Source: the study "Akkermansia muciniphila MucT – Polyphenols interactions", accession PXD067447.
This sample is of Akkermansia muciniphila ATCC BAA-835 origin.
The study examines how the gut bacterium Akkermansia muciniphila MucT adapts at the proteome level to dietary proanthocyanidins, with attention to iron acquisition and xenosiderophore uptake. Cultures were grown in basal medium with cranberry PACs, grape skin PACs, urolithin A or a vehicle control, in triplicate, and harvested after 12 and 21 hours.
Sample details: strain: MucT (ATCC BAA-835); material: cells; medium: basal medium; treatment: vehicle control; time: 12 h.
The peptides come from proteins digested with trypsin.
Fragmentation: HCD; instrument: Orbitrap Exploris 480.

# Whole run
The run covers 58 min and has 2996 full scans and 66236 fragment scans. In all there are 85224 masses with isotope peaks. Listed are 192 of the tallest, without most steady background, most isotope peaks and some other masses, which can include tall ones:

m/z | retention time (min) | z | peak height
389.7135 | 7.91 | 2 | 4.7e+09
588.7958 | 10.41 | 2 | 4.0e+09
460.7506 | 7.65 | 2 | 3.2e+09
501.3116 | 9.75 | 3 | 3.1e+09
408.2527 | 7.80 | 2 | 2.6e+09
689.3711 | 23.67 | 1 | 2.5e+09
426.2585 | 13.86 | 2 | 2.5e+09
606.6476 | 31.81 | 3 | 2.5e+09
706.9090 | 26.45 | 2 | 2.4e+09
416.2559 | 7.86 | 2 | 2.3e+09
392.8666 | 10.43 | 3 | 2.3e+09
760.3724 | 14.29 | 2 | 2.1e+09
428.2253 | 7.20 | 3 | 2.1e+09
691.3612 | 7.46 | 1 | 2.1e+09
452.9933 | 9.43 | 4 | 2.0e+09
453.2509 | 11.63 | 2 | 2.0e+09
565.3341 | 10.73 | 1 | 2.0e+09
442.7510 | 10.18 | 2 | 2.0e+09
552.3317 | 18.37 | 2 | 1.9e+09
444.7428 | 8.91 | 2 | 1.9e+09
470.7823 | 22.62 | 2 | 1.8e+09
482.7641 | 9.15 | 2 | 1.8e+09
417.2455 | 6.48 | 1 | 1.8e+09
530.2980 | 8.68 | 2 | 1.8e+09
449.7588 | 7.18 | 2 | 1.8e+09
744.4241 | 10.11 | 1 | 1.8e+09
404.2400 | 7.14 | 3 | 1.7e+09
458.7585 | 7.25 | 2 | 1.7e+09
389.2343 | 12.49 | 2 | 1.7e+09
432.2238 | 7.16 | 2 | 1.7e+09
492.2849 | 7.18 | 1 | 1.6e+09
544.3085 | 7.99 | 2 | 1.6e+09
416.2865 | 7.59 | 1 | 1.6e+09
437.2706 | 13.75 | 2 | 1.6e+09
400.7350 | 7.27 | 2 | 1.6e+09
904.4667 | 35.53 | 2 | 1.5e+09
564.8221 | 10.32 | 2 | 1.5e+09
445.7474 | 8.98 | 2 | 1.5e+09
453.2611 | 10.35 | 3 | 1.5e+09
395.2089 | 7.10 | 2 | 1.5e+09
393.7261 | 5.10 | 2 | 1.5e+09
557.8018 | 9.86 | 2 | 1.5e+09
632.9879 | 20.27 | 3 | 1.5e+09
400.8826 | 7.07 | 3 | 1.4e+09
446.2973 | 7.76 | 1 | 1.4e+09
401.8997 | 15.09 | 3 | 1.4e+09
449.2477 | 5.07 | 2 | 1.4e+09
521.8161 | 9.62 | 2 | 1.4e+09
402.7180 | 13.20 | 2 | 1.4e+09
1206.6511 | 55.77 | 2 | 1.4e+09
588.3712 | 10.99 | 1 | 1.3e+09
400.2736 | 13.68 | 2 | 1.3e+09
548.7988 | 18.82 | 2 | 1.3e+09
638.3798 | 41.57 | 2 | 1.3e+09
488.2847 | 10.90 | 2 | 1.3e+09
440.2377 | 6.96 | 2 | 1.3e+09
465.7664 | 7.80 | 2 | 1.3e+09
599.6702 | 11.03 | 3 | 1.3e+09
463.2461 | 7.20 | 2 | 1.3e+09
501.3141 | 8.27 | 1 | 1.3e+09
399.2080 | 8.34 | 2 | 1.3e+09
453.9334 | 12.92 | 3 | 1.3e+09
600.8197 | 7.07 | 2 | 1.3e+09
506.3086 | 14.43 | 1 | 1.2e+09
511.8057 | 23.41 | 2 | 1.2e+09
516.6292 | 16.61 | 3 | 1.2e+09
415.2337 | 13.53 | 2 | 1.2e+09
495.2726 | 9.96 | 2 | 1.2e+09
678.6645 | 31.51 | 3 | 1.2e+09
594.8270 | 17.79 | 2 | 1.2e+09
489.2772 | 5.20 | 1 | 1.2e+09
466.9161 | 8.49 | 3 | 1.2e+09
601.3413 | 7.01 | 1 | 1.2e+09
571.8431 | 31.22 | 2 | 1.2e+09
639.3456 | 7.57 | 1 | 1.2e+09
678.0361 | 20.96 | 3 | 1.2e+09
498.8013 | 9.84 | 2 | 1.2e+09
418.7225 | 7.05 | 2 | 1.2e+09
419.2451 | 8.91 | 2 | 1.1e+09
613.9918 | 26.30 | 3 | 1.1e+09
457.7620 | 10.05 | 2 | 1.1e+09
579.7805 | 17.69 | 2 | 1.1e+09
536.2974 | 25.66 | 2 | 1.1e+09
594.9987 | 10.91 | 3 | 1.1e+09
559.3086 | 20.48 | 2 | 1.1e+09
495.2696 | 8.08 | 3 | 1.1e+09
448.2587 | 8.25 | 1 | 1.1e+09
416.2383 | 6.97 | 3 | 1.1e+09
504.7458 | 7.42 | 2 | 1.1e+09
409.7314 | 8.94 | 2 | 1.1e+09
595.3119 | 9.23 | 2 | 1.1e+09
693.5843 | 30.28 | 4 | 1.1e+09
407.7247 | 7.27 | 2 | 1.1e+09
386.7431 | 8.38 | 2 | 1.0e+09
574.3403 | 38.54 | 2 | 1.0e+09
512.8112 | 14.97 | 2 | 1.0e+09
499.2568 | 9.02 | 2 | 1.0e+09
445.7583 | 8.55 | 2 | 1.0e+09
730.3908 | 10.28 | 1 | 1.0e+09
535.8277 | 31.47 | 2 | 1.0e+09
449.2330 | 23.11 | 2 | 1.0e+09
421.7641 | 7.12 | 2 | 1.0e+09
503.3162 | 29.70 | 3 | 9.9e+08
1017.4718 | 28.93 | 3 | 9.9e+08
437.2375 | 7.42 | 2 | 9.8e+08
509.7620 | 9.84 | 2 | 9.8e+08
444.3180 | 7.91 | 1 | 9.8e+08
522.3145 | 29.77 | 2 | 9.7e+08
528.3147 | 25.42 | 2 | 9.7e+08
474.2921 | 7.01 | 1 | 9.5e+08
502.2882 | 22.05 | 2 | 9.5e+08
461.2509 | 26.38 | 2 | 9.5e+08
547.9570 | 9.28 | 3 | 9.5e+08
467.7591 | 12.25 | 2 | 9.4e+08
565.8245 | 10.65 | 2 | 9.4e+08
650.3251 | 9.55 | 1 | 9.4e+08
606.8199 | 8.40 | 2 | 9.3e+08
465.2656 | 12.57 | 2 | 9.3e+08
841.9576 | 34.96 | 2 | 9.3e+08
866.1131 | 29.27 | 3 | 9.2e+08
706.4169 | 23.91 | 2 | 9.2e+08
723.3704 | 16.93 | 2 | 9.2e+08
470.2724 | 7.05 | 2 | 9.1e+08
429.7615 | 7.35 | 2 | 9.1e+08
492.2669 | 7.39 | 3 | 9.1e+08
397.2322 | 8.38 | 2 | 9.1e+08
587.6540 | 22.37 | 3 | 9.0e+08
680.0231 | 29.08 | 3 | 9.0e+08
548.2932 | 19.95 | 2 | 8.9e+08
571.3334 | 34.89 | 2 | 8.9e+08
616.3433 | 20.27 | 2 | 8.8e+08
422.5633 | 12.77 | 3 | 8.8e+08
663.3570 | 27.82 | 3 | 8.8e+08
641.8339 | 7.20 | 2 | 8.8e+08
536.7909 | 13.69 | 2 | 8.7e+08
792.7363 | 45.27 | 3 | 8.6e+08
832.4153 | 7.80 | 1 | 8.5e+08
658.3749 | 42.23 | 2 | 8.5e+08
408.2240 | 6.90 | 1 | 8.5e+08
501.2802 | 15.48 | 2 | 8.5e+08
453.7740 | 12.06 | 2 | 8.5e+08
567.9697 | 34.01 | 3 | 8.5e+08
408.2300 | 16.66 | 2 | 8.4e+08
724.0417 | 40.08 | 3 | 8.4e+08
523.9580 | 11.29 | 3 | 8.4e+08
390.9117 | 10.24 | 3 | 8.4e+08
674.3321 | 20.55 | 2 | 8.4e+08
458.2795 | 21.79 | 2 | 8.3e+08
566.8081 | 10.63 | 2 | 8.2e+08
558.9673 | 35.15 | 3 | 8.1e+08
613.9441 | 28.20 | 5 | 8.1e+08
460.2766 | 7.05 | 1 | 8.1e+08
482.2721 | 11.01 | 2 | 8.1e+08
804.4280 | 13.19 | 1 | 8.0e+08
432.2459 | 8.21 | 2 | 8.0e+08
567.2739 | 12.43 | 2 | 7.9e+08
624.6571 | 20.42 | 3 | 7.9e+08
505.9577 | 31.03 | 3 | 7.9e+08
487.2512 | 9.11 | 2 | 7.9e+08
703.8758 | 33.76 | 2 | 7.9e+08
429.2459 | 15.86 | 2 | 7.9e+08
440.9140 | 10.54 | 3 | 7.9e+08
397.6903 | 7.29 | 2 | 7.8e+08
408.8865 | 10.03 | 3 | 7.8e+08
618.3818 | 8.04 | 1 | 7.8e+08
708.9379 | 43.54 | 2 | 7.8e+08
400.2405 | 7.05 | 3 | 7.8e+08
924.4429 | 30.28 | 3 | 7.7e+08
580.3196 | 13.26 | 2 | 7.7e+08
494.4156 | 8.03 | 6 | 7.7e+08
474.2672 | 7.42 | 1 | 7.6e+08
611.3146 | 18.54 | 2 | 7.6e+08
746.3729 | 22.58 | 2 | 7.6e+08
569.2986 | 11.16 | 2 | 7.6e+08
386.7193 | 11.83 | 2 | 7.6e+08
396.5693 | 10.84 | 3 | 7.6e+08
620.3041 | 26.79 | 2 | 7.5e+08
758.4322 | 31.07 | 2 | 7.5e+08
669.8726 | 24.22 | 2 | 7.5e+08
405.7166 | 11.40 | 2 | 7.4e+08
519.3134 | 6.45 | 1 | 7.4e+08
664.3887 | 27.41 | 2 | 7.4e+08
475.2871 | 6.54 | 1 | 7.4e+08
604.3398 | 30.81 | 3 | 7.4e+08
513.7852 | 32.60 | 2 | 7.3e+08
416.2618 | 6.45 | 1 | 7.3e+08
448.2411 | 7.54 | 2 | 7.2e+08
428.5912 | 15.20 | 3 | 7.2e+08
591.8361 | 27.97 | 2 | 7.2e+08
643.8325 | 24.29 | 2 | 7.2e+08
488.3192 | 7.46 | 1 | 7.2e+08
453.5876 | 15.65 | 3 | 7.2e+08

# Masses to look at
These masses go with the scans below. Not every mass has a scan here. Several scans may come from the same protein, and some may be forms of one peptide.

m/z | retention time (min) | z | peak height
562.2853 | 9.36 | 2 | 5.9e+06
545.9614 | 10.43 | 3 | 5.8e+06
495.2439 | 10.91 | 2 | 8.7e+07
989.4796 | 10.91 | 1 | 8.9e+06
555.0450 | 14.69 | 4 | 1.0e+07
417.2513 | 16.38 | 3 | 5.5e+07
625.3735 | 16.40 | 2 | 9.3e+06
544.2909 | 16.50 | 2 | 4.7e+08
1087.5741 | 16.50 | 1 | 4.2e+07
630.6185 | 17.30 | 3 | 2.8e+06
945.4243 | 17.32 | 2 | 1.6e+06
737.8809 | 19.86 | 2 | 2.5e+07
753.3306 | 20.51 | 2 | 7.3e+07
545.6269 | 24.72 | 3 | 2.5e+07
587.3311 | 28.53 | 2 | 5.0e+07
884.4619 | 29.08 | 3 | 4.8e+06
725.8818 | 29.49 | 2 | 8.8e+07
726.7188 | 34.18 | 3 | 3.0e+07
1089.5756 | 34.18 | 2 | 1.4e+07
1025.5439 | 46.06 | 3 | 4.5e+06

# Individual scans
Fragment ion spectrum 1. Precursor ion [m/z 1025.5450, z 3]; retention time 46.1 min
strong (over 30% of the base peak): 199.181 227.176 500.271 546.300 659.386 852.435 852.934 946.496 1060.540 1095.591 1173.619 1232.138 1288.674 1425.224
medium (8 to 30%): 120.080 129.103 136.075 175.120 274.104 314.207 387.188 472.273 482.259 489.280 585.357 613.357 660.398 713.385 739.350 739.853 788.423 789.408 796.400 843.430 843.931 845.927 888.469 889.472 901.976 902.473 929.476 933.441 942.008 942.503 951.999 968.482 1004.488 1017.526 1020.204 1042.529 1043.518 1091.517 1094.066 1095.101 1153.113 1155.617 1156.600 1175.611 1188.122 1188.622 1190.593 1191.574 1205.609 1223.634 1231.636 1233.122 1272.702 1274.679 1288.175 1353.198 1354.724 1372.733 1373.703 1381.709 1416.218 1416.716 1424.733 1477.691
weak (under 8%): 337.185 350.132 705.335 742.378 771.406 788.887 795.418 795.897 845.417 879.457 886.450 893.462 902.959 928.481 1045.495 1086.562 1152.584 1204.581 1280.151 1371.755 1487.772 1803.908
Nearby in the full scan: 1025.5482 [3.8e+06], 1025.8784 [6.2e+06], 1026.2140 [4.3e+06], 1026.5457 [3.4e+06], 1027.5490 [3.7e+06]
Identified fragments: {"y1+": 175.120, "y5+": 489.280, "y6+": 546.300, "y7+": 659.386, "y8+": 788.423, "y9+": 889.472, "y10+": 946.496, "y11+": 1060.540, "y12+": 1173.619, "y13+": 1272.702, "y14+": 1371.755, "y21++": 1095.101, "y22++": 1152.584, "y23++": 1188.122, "y24++": 1231.636, "y25++": 1288.175, "y28++": 1424.733, "b2+": 227.176, "b3+": 314.207, "b5+": 500.271, "b6+": 613.357, "b9+": 886.450, "b11+": 1155.617, "b13+": 1354.724, "b14++": 713.385, "b16++": 852.435, "b17++": 901.976, "y8-NH3+": 771.406, "y10-H2O+": 928.481, "y10-NH3+": 929.476, "y11-H2O+": 1042.529, "y11-NH3+": 1043.518, "y12-NH3+": 1156.600, "y19-NH3++": 951.999, "y21-NH3++": 1086.562, "y28-NH3++": 1416.218, "b5-H2O+": 482.259, "b16-H2O++": 843.430, "b16-NH3++": 843.931, "b17-NH3++": 893.462, "b18-H2O++": 942.503, "a2+": 199.181, "a6+": 585.357, "SGE internal": 274.104, "AYD internal": 350.132, "LSGE internal": 387.188, "imm. Y": 136.075, "b16++ isotope": 852.934, "b17++ isotope": 902.473, "y25++ isotope": 1288.674, "y28-NH3++ isotope": 1416.716}
Best match: LLSGELSADLRAQAYDVVLNGTELGGGSIR
Reliability: 99%

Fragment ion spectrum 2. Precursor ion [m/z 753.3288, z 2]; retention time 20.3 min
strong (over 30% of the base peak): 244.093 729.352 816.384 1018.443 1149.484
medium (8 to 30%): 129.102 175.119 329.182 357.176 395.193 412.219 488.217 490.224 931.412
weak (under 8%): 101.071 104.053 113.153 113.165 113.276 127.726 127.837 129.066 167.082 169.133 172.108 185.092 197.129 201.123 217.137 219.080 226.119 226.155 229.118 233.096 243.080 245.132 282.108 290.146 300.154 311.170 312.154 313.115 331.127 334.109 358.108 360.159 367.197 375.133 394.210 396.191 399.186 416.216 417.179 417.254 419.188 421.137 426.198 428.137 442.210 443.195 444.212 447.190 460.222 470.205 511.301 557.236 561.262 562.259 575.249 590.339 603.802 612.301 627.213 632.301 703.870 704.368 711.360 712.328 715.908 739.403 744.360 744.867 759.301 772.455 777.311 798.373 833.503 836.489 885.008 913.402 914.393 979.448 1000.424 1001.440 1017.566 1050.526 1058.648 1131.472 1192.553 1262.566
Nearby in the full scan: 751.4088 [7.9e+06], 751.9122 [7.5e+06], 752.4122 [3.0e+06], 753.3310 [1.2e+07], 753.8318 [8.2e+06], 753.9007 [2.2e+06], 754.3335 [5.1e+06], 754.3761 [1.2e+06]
Identified fragments: {"y1+": 175.119, "y2+": 290.146, "y3+": 419.188, "y4+": 490.224, "y5+": 561.262, "y6+": 632.301, "y7+": 729.352, "y8+": 816.384, "y9+": 931.412, "y10+": 1018.443, "y11+": 1149.484, "y12+": 1262.566, "b2+": 129.066, "b3+": 244.093, "b4+": 357.176, "b5+": 488.217, "b6+": 575.249, "b8+": 777.311, "y7-NH3+": 712.328, "y8-H2O+": 798.373, "y9-H2O+": 913.402, "y9-NH3+": 914.393, "y10-H2O+": 1000.424, "y11-H2O+": 1131.472, "b5-H2O+": 470.205, "b6-H2O+": 557.236, "b8-H2O+": 759.301, "a2+": 101.071, "a4+": 329.182, "a5+": 460.222, "SP-H2O internal": 167.082, "SP internal": 185.092, "DL-CO internal": 201.123, "LM-CO internal": 217.137, "MS internal": 219.080, "DL internal": 229.118, "LM internal": 245.132, "ADL internal": 300.154, "PAAA internal": 311.170, "MSD internal": 334.109, "DLM internal": 360.159, "MSDS internal": 421.137, "DLMS internal": 447.190, "imm. M": 104.053}
Best match: GADLMSDSPAAAEDR
Reliability: 99%

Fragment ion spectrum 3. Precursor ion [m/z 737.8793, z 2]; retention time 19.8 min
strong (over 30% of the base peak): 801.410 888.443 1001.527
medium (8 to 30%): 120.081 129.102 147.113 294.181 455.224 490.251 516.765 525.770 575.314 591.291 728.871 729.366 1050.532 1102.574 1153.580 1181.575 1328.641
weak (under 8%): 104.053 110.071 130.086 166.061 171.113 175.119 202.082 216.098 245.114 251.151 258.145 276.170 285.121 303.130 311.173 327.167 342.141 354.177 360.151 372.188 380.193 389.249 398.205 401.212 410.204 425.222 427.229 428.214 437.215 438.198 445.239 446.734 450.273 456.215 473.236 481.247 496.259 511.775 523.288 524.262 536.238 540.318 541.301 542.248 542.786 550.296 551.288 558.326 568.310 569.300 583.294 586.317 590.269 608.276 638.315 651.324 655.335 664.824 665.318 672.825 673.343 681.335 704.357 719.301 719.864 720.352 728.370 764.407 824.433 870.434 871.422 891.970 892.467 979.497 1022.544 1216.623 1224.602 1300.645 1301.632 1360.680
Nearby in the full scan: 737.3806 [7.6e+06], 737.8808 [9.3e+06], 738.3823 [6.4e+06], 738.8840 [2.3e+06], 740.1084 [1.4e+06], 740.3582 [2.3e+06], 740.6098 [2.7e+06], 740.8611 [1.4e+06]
Identified fragments: {"y1+": 147.113, "y2+": 294.181, "y3+": 425.222, "y4+": 496.259, "y5+": 583.294, "y7+": 824.433, "y10+": 1224.602, "y11++": 681.335, "b2+": 251.151, "b3+": 380.193, "b5+": 651.324, "b6+": 764.407, "b7+": 892.467, "b7++": 446.734, "b8+": 979.497, "b8++": 490.251, "b9+": 1050.532, "b9++": 525.770, "b10+": 1181.575, "b10++": 591.291, "b11+": 1328.641, "b11++": 664.824, "y1-H2O+": 129.102, "y1-NH3+": 130.086, "y2-H2O+": 276.170, "y11-NH3++": 672.825, "b8-H2O++": 481.247, "b9-H2O++": 516.765, "a9+": 1022.544, "a10+": 1153.580, "a11+": 1300.645, "prec-H2O++": 728.871, "prec-NH3++": 729.366, "imm. M": 104.053, "imm. H": 110.071, "imm. F": 120.081}
Best match: IHERDLQSAMFK
Reliability: 99%

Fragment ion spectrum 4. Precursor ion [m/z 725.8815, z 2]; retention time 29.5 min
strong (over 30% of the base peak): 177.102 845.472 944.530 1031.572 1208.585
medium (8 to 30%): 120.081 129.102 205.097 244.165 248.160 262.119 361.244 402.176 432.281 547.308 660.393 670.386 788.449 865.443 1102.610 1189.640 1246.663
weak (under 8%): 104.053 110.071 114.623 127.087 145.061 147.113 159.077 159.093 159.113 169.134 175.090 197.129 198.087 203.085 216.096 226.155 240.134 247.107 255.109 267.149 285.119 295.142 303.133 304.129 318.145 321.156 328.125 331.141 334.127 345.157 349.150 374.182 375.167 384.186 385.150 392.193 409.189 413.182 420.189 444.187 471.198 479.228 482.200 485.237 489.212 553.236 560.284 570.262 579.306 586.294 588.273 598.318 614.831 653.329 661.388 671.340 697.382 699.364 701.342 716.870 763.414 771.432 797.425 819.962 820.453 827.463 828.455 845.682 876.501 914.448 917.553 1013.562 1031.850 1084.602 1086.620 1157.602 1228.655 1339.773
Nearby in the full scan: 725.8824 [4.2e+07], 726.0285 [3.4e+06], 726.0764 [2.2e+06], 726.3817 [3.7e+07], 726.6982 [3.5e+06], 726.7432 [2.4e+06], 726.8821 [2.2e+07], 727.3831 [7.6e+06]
Identified fragments: {"y1+": 147.113, "y2+": 248.160, "y3+": 361.244, "y4+": 432.281, "y5+": 547.308, "y6+": 660.393, "y7+": 788.449, "y8+": 845.472, "y10+": 1031.572, "y11+": 1102.610, "y12+": 1189.640, "y13+": 1246.663, "b2+": 205.097, "b3+": 262.119, "b4+": 349.150, "b5+": 420.189, "y1-H2O+": 129.102, "y7-NH3+": 771.432, "y8-H2O+": 827.463, "y10-H2O+": 1013.562, "y11-H2O+": 1084.602, "y13-H2O+": 1228.655, "y13-H2O++": 614.831, "b4-H2O+": 331.141, "b5-H2O+": 402.176, "b6-H2O+": 489.212, "b7-H2O+": 588.273, "a2+": 177.102, "a4+": 321.156, "a5+": 392.193, "prec-H2O++": 716.870, "GS internal": 145.061, "SA internal": 159.077, "GSA-H2O internal": 198.087, "GSA internal": 216.096, "imm. F": 120.081}
Best match: GFGSASVGQIDALTK
Reliability: 99%
Likely interfering peptide: FFNVFGPRQDPK/2 at m/z 726.38, with y2+ 244.165, b2+ 295.142, b3+ 409.189, y7+ 797.425, y10+ 1157.602, b10+ 1208.585

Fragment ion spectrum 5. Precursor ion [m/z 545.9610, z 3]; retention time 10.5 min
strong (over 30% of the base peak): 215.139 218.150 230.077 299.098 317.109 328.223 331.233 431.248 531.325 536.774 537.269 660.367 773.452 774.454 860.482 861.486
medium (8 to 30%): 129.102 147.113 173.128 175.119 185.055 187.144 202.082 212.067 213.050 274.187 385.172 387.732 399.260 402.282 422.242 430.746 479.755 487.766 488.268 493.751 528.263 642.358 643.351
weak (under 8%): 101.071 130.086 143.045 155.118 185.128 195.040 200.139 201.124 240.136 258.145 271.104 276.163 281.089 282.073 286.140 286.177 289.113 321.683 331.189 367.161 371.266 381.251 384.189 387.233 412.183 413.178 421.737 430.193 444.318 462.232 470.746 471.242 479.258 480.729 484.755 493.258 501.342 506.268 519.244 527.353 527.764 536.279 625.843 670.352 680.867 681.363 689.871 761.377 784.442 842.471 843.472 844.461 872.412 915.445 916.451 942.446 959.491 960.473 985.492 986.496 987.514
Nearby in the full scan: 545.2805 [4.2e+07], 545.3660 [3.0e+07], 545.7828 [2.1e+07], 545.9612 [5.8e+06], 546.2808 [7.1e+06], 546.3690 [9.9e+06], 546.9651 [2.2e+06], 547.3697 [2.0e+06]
Identified fragments: none made
Best match: unassigned

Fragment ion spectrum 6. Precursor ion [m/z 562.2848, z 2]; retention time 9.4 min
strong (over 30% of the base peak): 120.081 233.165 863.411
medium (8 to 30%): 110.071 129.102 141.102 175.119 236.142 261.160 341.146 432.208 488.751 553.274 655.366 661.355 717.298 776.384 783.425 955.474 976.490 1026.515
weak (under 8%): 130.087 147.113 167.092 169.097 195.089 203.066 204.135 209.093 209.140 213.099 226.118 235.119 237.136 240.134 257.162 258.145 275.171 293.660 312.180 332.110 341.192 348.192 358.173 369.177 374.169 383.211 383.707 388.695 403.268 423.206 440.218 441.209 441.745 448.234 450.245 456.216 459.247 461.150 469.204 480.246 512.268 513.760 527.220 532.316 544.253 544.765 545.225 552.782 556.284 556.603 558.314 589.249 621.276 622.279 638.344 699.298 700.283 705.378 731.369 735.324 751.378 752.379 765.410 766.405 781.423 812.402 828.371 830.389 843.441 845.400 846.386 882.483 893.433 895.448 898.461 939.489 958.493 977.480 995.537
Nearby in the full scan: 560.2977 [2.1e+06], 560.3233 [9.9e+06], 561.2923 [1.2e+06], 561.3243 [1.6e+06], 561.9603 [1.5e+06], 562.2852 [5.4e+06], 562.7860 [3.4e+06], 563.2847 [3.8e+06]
Identified fragments: {"y1+": 147.113, "y2+": 275.171, "y3+": 403.268, "y4+": 532.316, "y5+": 661.355, "y6+": 776.384, "y6++": 388.695, "y7+": 863.411, "y7++": 432.208, "y8+": 976.490, "y8++": 488.751, "b2+": 261.160, "b3+": 348.192, "y1-H2O+": 129.102, "y1-NH3+": 130.087, "y2-H2O+": 257.162, "y2-NH3+": 258.145, "y7-H2O+": 845.400, "y7-NH3+": 846.386, "y7-H2O++": 423.206, "y8-H2O+": 958.493, "a2+": 233.165, "prec-H2O++": 553.274, "SD internal": 203.066, "SDE internal": 332.110, "SDEE internal": 461.150, "imm. F": 120.081}
Best match: FLSDEEKQK
Reliability: 99%

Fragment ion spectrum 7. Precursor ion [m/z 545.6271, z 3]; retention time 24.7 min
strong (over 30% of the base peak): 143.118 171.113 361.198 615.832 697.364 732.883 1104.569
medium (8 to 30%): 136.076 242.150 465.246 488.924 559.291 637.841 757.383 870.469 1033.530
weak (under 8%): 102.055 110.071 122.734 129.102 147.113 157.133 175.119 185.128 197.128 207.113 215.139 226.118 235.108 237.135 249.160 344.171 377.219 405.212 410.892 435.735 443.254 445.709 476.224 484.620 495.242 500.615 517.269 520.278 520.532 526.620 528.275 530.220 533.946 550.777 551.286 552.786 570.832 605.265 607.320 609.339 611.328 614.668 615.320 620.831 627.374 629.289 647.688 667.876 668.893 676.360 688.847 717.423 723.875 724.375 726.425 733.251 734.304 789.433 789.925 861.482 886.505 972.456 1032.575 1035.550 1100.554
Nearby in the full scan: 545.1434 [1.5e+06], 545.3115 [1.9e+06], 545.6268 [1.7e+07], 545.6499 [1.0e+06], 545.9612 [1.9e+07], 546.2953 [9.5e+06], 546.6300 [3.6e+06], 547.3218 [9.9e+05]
Identified fragments: {"y1+": 175.119, "y2+": 361.198, "y3+": 476.224, "y4+": 605.265, "y5+": 734.304, "y6++": 445.709, "y7++": 495.242, "y8++": 559.291, "y9++": 615.832, "y10++": 697.364, "y10+++": 465.246, "y11++": 732.883, "y11+++": 488.924, "y12+++": 526.620, "b2+": 171.113, "b3+": 242.150, "b4+": 405.212, "b11++": 637.841, "y2-NH3+": 344.171, "y7-NH3+": 972.456, "y8-NH3+": 1100.554, "y8-NH3++": 550.777, "y9-NH3++": 607.320, "y10-NH3++": 688.847, "y11-H2O++": 723.875, "y11-NH3++": 724.375, "a2+": 143.118, "a4+": 377.219, "LA-CO internal": 157.133, "LA internal": 185.128, "AY-CO internal": 207.113, "AY internal": 235.108, "REED internal": 530.220, "imm. E": 102.055, "imm. Y": 136.076}
Best match: GLAYIKVREEDWR
Reliability: 99%

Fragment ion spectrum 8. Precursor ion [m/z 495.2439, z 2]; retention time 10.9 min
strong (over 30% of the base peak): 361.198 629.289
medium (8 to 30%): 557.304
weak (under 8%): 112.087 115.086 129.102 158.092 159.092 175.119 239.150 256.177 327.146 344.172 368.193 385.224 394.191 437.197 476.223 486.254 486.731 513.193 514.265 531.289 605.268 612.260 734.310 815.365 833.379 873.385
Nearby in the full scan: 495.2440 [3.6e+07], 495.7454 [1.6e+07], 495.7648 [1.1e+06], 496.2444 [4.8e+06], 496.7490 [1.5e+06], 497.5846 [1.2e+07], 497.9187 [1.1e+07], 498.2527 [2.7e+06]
Relative to scan 7, the neutral mass is about 645.39 Da lighter. The peaks in common include scan 7's y1+, y2+, y3+, y4+ and y5+.
Identified fragments: {"y1+": 175.119, "y2+": 361.198, "y3+": 476.223, "y4+": 605.268, "y5+": 734.310, "b2+": 256.177, "b4+": 514.265, "b5+": 629.289, "b6+": 815.365, "y1-NH3+": 158.092, "y2-NH3+": 344.172, "y6-NH3+": 873.385, "y6-NH3++": 437.197, "b2-NH3+": 239.150, "b3-NH3+": 368.193, "b5-NH3+": 612.260, "prec-NH3++": 486.731, "imm. R-NH3": 112.087, "imm. W": 159.092}
Best match: VREEDWR
Reliability: 99%

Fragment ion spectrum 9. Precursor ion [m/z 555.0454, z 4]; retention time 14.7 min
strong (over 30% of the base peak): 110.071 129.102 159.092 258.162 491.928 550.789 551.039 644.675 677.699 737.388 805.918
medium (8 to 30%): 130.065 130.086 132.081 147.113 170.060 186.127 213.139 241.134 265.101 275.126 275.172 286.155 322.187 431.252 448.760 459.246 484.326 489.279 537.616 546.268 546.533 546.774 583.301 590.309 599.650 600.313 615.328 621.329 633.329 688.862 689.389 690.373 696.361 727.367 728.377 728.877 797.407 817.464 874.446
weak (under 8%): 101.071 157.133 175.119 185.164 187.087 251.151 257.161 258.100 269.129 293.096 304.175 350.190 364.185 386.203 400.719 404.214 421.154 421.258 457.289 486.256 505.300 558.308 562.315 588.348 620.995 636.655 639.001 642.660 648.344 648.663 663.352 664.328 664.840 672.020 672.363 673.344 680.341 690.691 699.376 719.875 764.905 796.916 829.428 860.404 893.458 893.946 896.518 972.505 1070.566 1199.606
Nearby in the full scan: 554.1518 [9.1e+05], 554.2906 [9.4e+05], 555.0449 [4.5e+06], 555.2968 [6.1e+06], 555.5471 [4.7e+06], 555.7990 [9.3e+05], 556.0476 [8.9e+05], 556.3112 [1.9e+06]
Identified fragments: {"y1+": 147.113, "y2+": 275.172, "y3+": 404.214, "y8+": 972.505, "y10++": 615.328, "y11++": 688.862, "y12++": 737.388, "y12+++": 491.928, "y13++": 805.918, "y13+++": 537.616, "y14++": 874.446, "y14+++": 583.301, "y15+++": 620.995, "y16+++": 644.675, "y17+++": 677.699, "b2+": 286.155, "y1-H2O+": 129.102, "y1-NH3+": 130.086, "y2-H2O+": 257.161, "y3-H2O+": 386.203, "y12-H2O++": 728.377, "y12-NH3++": 728.877, "y13-H2O++": 796.916, "y13-NH3++": 797.407, "b11-NH3++": 663.352, "a2+": 258.162, "prec-NH3++++": 550.789, "IH internal": 251.151, "HH internal": 275.126, "AIH internal": 322.187, "VAIH internal": 421.258, "AIHH internal": 459.246, "imm. Q": 101.071, "imm. H": 110.071, "imm. W": 159.092, "prec-NH3++++ isotope": 551.039, "y15+++ isotope": 621.329}
Best match: WVAIHHPFTRPVKEDEQK
Reliability: 99%

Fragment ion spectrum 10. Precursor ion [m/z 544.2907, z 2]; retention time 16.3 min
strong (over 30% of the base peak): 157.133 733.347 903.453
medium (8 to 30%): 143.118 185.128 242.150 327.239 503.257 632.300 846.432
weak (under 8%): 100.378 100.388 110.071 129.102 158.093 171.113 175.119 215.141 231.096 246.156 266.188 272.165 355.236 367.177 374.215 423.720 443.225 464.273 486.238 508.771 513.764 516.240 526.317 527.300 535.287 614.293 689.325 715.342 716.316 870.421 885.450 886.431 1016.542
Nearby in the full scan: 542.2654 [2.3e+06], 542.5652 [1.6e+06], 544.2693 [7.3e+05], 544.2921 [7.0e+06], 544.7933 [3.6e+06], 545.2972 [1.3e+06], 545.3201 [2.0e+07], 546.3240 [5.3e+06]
Identified fragments: {"y1+": 175.119, "y2+": 246.156, "y3+": 374.215, "y4+": 503.257, "y5+": 632.300, "y6+": 733.347, "y6++": 367.177, "y7+": 846.432, "y7++": 423.720, "y8+": 903.453, "y9+": 1016.542, "y9++": 508.771, "b2+": 185.128, "b3+": 242.150, "b4+": 355.236, "y1-NH3+": 158.093, "y5-H2O+": 614.293, "y6-H2O+": 715.342, "y6-NH3+": 716.316, "y8-H2O+": 885.450, "y8-NH3+": 886.431, "y8-H2O++": 443.225, "a2+": 157.133, "a4+": 327.239, "prec-H2O++": 535.287, "LG-CO internal": 143.118, "LG internal": 171.113, "IT internal": 215.141, "TE internal": 231.096}
Best match: ALGITEEQAR
Reliability: 99%

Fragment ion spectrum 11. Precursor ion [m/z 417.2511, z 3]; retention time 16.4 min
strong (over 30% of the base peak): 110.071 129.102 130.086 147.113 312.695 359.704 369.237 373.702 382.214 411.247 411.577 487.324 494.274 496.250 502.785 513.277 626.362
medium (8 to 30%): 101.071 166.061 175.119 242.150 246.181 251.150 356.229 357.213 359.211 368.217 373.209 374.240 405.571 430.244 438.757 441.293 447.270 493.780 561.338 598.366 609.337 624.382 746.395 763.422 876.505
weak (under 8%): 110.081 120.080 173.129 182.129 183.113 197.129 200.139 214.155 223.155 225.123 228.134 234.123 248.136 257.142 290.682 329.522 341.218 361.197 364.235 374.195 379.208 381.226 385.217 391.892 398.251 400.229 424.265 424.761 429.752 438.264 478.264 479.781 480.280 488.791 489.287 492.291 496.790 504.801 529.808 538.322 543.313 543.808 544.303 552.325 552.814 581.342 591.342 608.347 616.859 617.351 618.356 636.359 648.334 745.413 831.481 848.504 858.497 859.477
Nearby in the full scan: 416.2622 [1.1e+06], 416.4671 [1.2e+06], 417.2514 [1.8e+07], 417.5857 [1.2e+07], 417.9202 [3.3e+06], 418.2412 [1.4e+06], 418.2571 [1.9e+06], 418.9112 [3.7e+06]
Identified fragments: {"y1+": 147.113, "y2+": 246.181, "y3+": 374.240, "y4+": 487.324, "y5+": 624.382, "y5++": 312.695, "y6++": 369.237, "y8++": 504.801, "y9++": 561.338, "b2+": 242.150, "b3+": 398.251, "b4+": 513.277, "b4++": 257.142, "b5+": 626.362, "b6+": 763.422, "b6++": 382.214, "b7+": 876.505, "b7++": 438.757, "b8++": 502.785, "b9++": 552.325, "y1-H2O+": 129.102, "y1-NH3+": 130.086, "y3-H2O+": 356.229, "y3-NH3+": 357.213, "b2-NH3+": 225.123, "b3-NH3+": 381.226, "b4-NH3+": 496.250, "b4-H2O++": 248.136, "b5-H2O+": 608.347, "b5-NH3+": 609.337, "b6-H2O+": 745.413, "b6-NH3+": 746.395, "b6-H2O++": 373.209, "b6-NH3++": 373.702, "b7-H2O+": 858.497, "b7-NH3+": 859.477, "b7-H2O++": 429.752, "b7-NH3++": 430.244, "b8-H2O++": 493.780, "b8-NH3++": 494.274, "b9-H2O++": 543.313, "b9-NH3++": 543.808, "a1+": 101.071, "a2+": 214.155, "a5+": 598.366, "prec-H2O+++": 411.247, "prec-NH3+++": 411.577, "QV-CO internal": 200.139, "IH-CO internal": 223.155, "QV internal": 228.134, "IH internal": 251.150, "IQV internal": 341.218, "IHI internal": 364.235, "HIQ internal": 379.208, "LRD internal": 385.217, "IHIQ internal": 492.291, "imm. H": 110.071}
Best match: QLRDIHIQVK
Reliability: 99%

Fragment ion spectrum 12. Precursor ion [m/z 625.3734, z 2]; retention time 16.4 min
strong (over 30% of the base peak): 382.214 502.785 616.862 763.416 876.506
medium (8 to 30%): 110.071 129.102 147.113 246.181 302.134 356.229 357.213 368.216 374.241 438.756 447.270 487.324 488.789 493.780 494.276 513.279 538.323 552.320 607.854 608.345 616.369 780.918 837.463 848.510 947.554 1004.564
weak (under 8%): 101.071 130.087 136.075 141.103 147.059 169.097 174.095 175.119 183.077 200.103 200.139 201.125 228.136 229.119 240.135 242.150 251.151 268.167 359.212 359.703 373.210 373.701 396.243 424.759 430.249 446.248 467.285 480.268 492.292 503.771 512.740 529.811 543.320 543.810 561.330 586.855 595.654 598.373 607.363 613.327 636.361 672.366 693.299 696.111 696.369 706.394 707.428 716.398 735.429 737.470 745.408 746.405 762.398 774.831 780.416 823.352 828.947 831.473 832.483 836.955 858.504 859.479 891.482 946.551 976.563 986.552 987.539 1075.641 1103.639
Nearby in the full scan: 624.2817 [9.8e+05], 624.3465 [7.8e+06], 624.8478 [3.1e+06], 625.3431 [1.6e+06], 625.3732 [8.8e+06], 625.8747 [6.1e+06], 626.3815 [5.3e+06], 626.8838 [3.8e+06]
Same neutral mass as scan 11, in a different charge state and at about the same time. Recurring here: that scan's b7+, b7++, b8++, b9++, y1+, y2+, y3+ and y4+.
Identified fragments: {"y1+": 147.113, "y2+": 246.181, "y3+": 374.241, "y4+": 487.324, "y6+": 737.470, "b2+": 242.150, "b4+": 513.279, "b6+": 763.416, "b6++": 382.214, "b7+": 876.506, "b7++": 438.756, "b8+": 1004.564, "b8++": 502.785, "b9+": 1103.639, "b9++": 552.320, "y1-H2O+": 129.102, "y1-NH3+": 130.087, "y3-H2O+": 356.229, "y3-NH3+": 357.213, "b5-H2O+": 608.345, "b6-H2O+": 745.408, "b6-H2O++": 373.210, "b6-NH3++": 373.701, "b7-NH3+": 859.479, "b8-H2O+": 986.552, "b8-NH3+": 987.539, "b8-H2O++": 493.780, "b8-NH3++": 494.276, "b9-H2O++": 543.320, "b9-NH3++": 543.810, "a1+": 101.071, "a6+": 735.429, "a7+": 848.510, "a8+": 976.563, "a9+": 1075.641, "prec-H2O++": 616.369, "prec-NH3++": 616.862, "QV-CO internal": 200.139, "DI-CO internal": 201.125, "QV internal": 228.136, "DI internal": 229.119, "IH internal": 251.151, "IHIQ internal": 492.292, "imm. H": 110.071}
Best match: QLRDIHIQVK
Reliability: 99%

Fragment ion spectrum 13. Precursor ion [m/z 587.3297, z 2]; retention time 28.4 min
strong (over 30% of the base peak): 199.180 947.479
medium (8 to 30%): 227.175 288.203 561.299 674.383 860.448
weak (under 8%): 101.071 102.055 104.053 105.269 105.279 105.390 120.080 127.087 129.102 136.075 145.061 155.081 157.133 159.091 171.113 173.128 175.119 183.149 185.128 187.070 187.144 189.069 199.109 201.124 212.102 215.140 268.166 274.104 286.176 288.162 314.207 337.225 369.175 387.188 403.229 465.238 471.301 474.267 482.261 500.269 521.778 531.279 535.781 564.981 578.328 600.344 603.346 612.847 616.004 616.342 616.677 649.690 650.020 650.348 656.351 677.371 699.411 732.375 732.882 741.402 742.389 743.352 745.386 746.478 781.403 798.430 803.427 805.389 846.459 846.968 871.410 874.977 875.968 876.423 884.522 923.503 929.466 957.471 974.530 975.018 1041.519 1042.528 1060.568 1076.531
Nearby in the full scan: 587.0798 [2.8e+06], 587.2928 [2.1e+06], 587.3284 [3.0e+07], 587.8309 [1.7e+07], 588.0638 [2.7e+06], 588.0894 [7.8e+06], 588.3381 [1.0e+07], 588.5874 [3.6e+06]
Compared with scan 1, the neutral mass is about 1900.97 Da lighter. Recurring here: scan 1's b2+, b3+, b5+ and y1+.
Identified fragments: {"y1+": 175.119, "y2+": 288.203, "y3+": 403.229, "y4+": 474.267, "y5+": 561.299, "y6+": 674.383, "y7+": 803.427, "y8+": 860.448, "y9+": 947.479, "y10+": 1060.568, "b2+": 227.175, "b3+": 314.207, "b5+": 500.269, "y9-H2O+": 929.466, "y9-H2O++": 465.238, "y10-H2O++": 521.778, "b5-H2O+": 482.261, "a2+": 199.180, "prec-H2O++": 578.328, "SG internal": 145.061, "LS-CO internal": 173.128, "GE internal": 187.070, "LS internal": 201.124, "SGE internal": 274.104, "LSGE internal": 387.188, "imm. E": 102.055}
Best match: LLSGELSADLR
Reliability: 99%
Likely interfering peptide: AITITPGPIQEGPWGKVEKAPR/4 at m/z 587.08, with b2+ 185.128, b3+ 286.176, y4+ 471.301, y5+ 600.344, y6+ 699.411

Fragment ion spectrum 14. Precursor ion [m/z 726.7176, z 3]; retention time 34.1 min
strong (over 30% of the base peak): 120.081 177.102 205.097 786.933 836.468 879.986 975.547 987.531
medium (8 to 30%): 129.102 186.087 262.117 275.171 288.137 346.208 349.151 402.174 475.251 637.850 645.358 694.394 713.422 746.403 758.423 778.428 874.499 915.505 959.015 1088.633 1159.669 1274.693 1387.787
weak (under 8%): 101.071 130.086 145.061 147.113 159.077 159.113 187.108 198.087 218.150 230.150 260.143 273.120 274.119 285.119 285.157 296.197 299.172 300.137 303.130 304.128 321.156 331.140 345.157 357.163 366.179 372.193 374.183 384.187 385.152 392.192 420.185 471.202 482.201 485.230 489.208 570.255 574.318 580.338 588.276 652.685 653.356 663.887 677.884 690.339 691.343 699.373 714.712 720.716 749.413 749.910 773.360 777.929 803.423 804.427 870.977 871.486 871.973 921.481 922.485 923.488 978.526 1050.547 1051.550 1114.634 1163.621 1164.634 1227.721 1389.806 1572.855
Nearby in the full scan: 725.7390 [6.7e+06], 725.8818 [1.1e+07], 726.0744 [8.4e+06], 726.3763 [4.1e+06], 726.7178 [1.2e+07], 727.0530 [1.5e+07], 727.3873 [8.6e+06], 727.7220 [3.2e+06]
Compared with scan 4, this peptide measures about 727.38 Da heavier. The peaks in common include scan 4's b2+, b3+, b4+, b5+ and y1+. Moved by the same mass: that scan's y2+ to 975.547 (y10+ here), y3+ to 1088.633 (y11+ here), y4+ to 1159.669 (y12+ here), y5+ to 1274.693 (y13+ here), y6+ to 1387.787 (y14+ here).
Identified fragments: {"y1+": 147.113, "y2+": 218.150, "y3+": 275.171, "y4+": 346.208, "y5+": 475.251, "y6+": 574.318, "y7+": 645.358, "y8+": 746.403, "y9+": 874.499, "y10+": 975.547, "y11+": 1088.633, "y12+": 1159.669, "y12++": 580.338, "y13+": 1274.693, "y13++": 637.850, "y14+": 1387.787, "y14++": 694.394, "y15++": 758.423, "y16+": 1572.855, "y16++": 786.933, "y17++": 836.468, "y18++": 879.986, "y19++": 915.505, "y20++": 959.015, "y21++": 987.531, "b2+": 205.097, "b3+": 262.117, "b4+": 349.151, "b5+": 420.185, "y1-H2O+": 129.102, "y1-NH3+": 130.086, "y15-H2O++": 749.413, "y15-NH3++": 749.910, "y16-H2O++": 777.929, "y16-NH3++": 778.428, "y18-H2O++": 870.977, "y21-H2O++": 978.526, "b4-H2O+": 331.140, "b5-H2O+": 402.174, "b6-H2O+": 489.208, "b7-H2O+": 588.276, "b9-H2O+": 773.360, "a2+": 177.102, "a4+": 321.156, "a5+": 392.192, "prec-H2O+++": 720.716, "GS internal": 145.061, "SA internal": 159.077, "SV-CO internal": 159.113, "GQ internal": 186.087, "SV internal": 187.108, "TK internal": 230.150, "VGQ internal": 285.157, "GQI internal": 299.172, "GSAS internal": 303.130, "imm. Q": 101.071, "imm. F": 120.081, "y18-H2O++ isotope": 871.486}
Best match: GFGSASVGQIDALTKTAVEAGAK
Reliability: 99%

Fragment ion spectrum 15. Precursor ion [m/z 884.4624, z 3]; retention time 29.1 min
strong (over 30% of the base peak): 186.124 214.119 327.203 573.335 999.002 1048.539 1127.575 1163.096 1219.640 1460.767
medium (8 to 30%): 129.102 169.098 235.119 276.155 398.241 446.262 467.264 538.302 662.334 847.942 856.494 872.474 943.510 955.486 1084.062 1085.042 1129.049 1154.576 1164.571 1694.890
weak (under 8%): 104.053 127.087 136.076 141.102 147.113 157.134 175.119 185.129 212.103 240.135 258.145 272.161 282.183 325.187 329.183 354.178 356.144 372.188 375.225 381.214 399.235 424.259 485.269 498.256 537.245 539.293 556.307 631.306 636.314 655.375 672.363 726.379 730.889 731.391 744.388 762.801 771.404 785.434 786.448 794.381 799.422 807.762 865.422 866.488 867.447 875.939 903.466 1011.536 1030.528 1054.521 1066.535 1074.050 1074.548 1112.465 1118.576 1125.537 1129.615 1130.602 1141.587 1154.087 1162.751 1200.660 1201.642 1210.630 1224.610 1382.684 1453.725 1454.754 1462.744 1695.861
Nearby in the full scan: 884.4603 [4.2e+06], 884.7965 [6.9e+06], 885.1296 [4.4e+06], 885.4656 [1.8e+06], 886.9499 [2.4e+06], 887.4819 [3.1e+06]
Identified fragments: {"y1+": 147.113, "y2+": 276.155, "y3+": 375.225, "y4+": 446.262, "y6+": 662.334, "y8+": 872.474, "y9+": 943.510, "y11+": 1129.615, "y12+": 1200.660, "y14+": 1460.767, "y14++": 730.889, "y15++": 799.422, "y16+": 1694.890, "y16++": 847.942, "y18++": 955.486, "y19++": 999.002, "y20++": 1048.539, "y21++": 1084.062, "y22++": 1127.575, "y23++": 1163.096, "y24++": 1219.640, "b2+": 214.119, "b3+": 327.203, "b4+": 398.241, "b5+": 485.269, "b6+": 556.307, "b7+": 655.375, "b14++": 726.379, "y1-H2O+": 129.102, "y2-H2O+": 258.145, "y17-NH3++": 903.466, "y22-H2O++": 1118.576, "y23-H2O++": 1154.087, "y23-NH3++": 1154.576, "y24-H2O++": 1210.630, "b4-NH3+": 381.214, "b5-H2O+": 467.264, "b6-H2O+": 538.302, "b6-NH3+": 539.293, "b13-NH3++": 636.314, "b21-NH3++": 1030.528, "a2+": 186.124, "AP-CO internal": 141.102, "IA-CO internal": 157.134, "AP internal": 169.098, "IA internal": 185.129, "PH internal": 235.119, "IAS internal": 272.161, "API internal": 282.183, "ASAV internal": 329.183, "PISEA internal": 498.256, "imm. Y": 136.076, "y14++ isotope": 731.391}
Best match: NVIASAVSSQPHPYASVAPISEAVEK
Reliability: 99%

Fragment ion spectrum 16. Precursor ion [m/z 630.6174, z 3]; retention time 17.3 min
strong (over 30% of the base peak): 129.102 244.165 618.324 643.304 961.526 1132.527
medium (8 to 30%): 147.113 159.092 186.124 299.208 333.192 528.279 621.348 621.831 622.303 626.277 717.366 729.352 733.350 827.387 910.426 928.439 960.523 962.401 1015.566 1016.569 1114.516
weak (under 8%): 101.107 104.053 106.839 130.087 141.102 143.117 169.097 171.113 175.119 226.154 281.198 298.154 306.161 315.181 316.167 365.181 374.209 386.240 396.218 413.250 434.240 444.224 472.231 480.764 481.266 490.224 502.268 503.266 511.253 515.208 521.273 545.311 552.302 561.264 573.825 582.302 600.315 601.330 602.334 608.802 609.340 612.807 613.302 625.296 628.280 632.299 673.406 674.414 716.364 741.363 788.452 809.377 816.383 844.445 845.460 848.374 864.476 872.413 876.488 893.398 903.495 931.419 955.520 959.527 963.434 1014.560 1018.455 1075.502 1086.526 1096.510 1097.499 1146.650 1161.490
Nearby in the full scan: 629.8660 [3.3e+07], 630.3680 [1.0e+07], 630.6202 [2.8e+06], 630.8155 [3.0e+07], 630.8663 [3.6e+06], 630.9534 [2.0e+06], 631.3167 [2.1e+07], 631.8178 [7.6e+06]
Compared with scan 2, the neutral mass is about 384.19 Da heavier. Recurring here: that scan's y1+, y4+, y5+, y6+, y7+, y8+, y9+ and y10+. Shifted by that mass: scan 2's b3+ to 628.280 (b6+ here), b4+ to 741.363 (b7+ here), b5+ to 872.413 (b8+ here), b8+ to 1161.490 (b11+ here).
Identified fragments: {"y1+": 175.119, "y4+": 490.224, "y5+": 561.264, "y6+": 632.299, "y7+": 729.352, "y7++": 365.181, "y8+": 816.383, "y9+": 931.419, "y10+": 1018.455, "b6+": 628.280, "b7+": 741.363, "b8+": 872.413, "b11+": 1161.490, "imm. M": 104.053}
Best match: NNRGADLMSDSPAAAEDR
Reliability: 90%
Likely interfering peptide: KGINDDPSTWK/2 at m/z 630.82, with y1+ 147.113, b2+ 186.124, b3+ 299.208, y2+ 333.192, b4+ 413.250, y3+ 434.240, y4+ 521.273, b5+ 528.279, y5+ 618.324, b6+ 643.304, y6+ 733.350, b8+ 827.387, y7+ 848.374, b9+ 928.439, y9+ 1075.502, b10+ 1114.516, y10+ 1132.527

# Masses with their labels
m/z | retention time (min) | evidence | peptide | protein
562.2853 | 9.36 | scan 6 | FLSDEEKQK | aspS
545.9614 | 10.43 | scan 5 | not assigned | -
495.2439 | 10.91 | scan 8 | VREEDWR | aspS
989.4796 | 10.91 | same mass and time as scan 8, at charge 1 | VREEDWR | aspS
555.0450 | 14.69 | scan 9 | WVAIHHPFTRPVKEDEQK | aspS
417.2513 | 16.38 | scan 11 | QLRDIHIQVK | aspS
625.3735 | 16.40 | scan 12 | QLRDIHIQVK | aspS
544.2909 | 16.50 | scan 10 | ALGITEEQAR | aspS
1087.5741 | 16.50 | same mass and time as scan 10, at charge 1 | ALGITEEQAR | aspS
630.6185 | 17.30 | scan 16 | NNRGADLMSDSPAAAEDR | aspS
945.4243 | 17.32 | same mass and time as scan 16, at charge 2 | NNRGADLMSDSPAAAEDR | aspS
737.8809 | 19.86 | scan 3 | IHERDLQSAMFK | aspS
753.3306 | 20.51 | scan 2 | GADLMSDSPAAAEDR | aspS
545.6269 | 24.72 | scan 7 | GLAYIKVREEDWR | aspS
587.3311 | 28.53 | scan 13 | LLSGELSADLR | aspS
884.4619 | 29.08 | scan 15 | NVIASAVSSQPHPYASVAPISEAVEK | Uncharacterized protein (B2UKW1)
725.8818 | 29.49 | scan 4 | GFGSASVGQIDALTK | aspS
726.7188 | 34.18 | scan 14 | GFGSASVGQIDALTKTAVEAGAK | aspS
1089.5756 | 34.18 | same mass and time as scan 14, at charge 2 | GFGSASVGQIDALTKTAVEAGAK | aspS
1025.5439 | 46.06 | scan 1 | LLSGELSADLRAQAYDVVLNGTELGGGSIR | aspS

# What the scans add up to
- Scans 1, 2, 3, 4, 6, 7, 8, 9, 10, 11, 12, 13, 14 and 16: 13 peptides of Aspartate--tRNA(Asp/Asn) ligase (aspS, B2UKU7). These scans cover residues 334-369, 375-383, 450-519 and 565-592 of its 597 residues.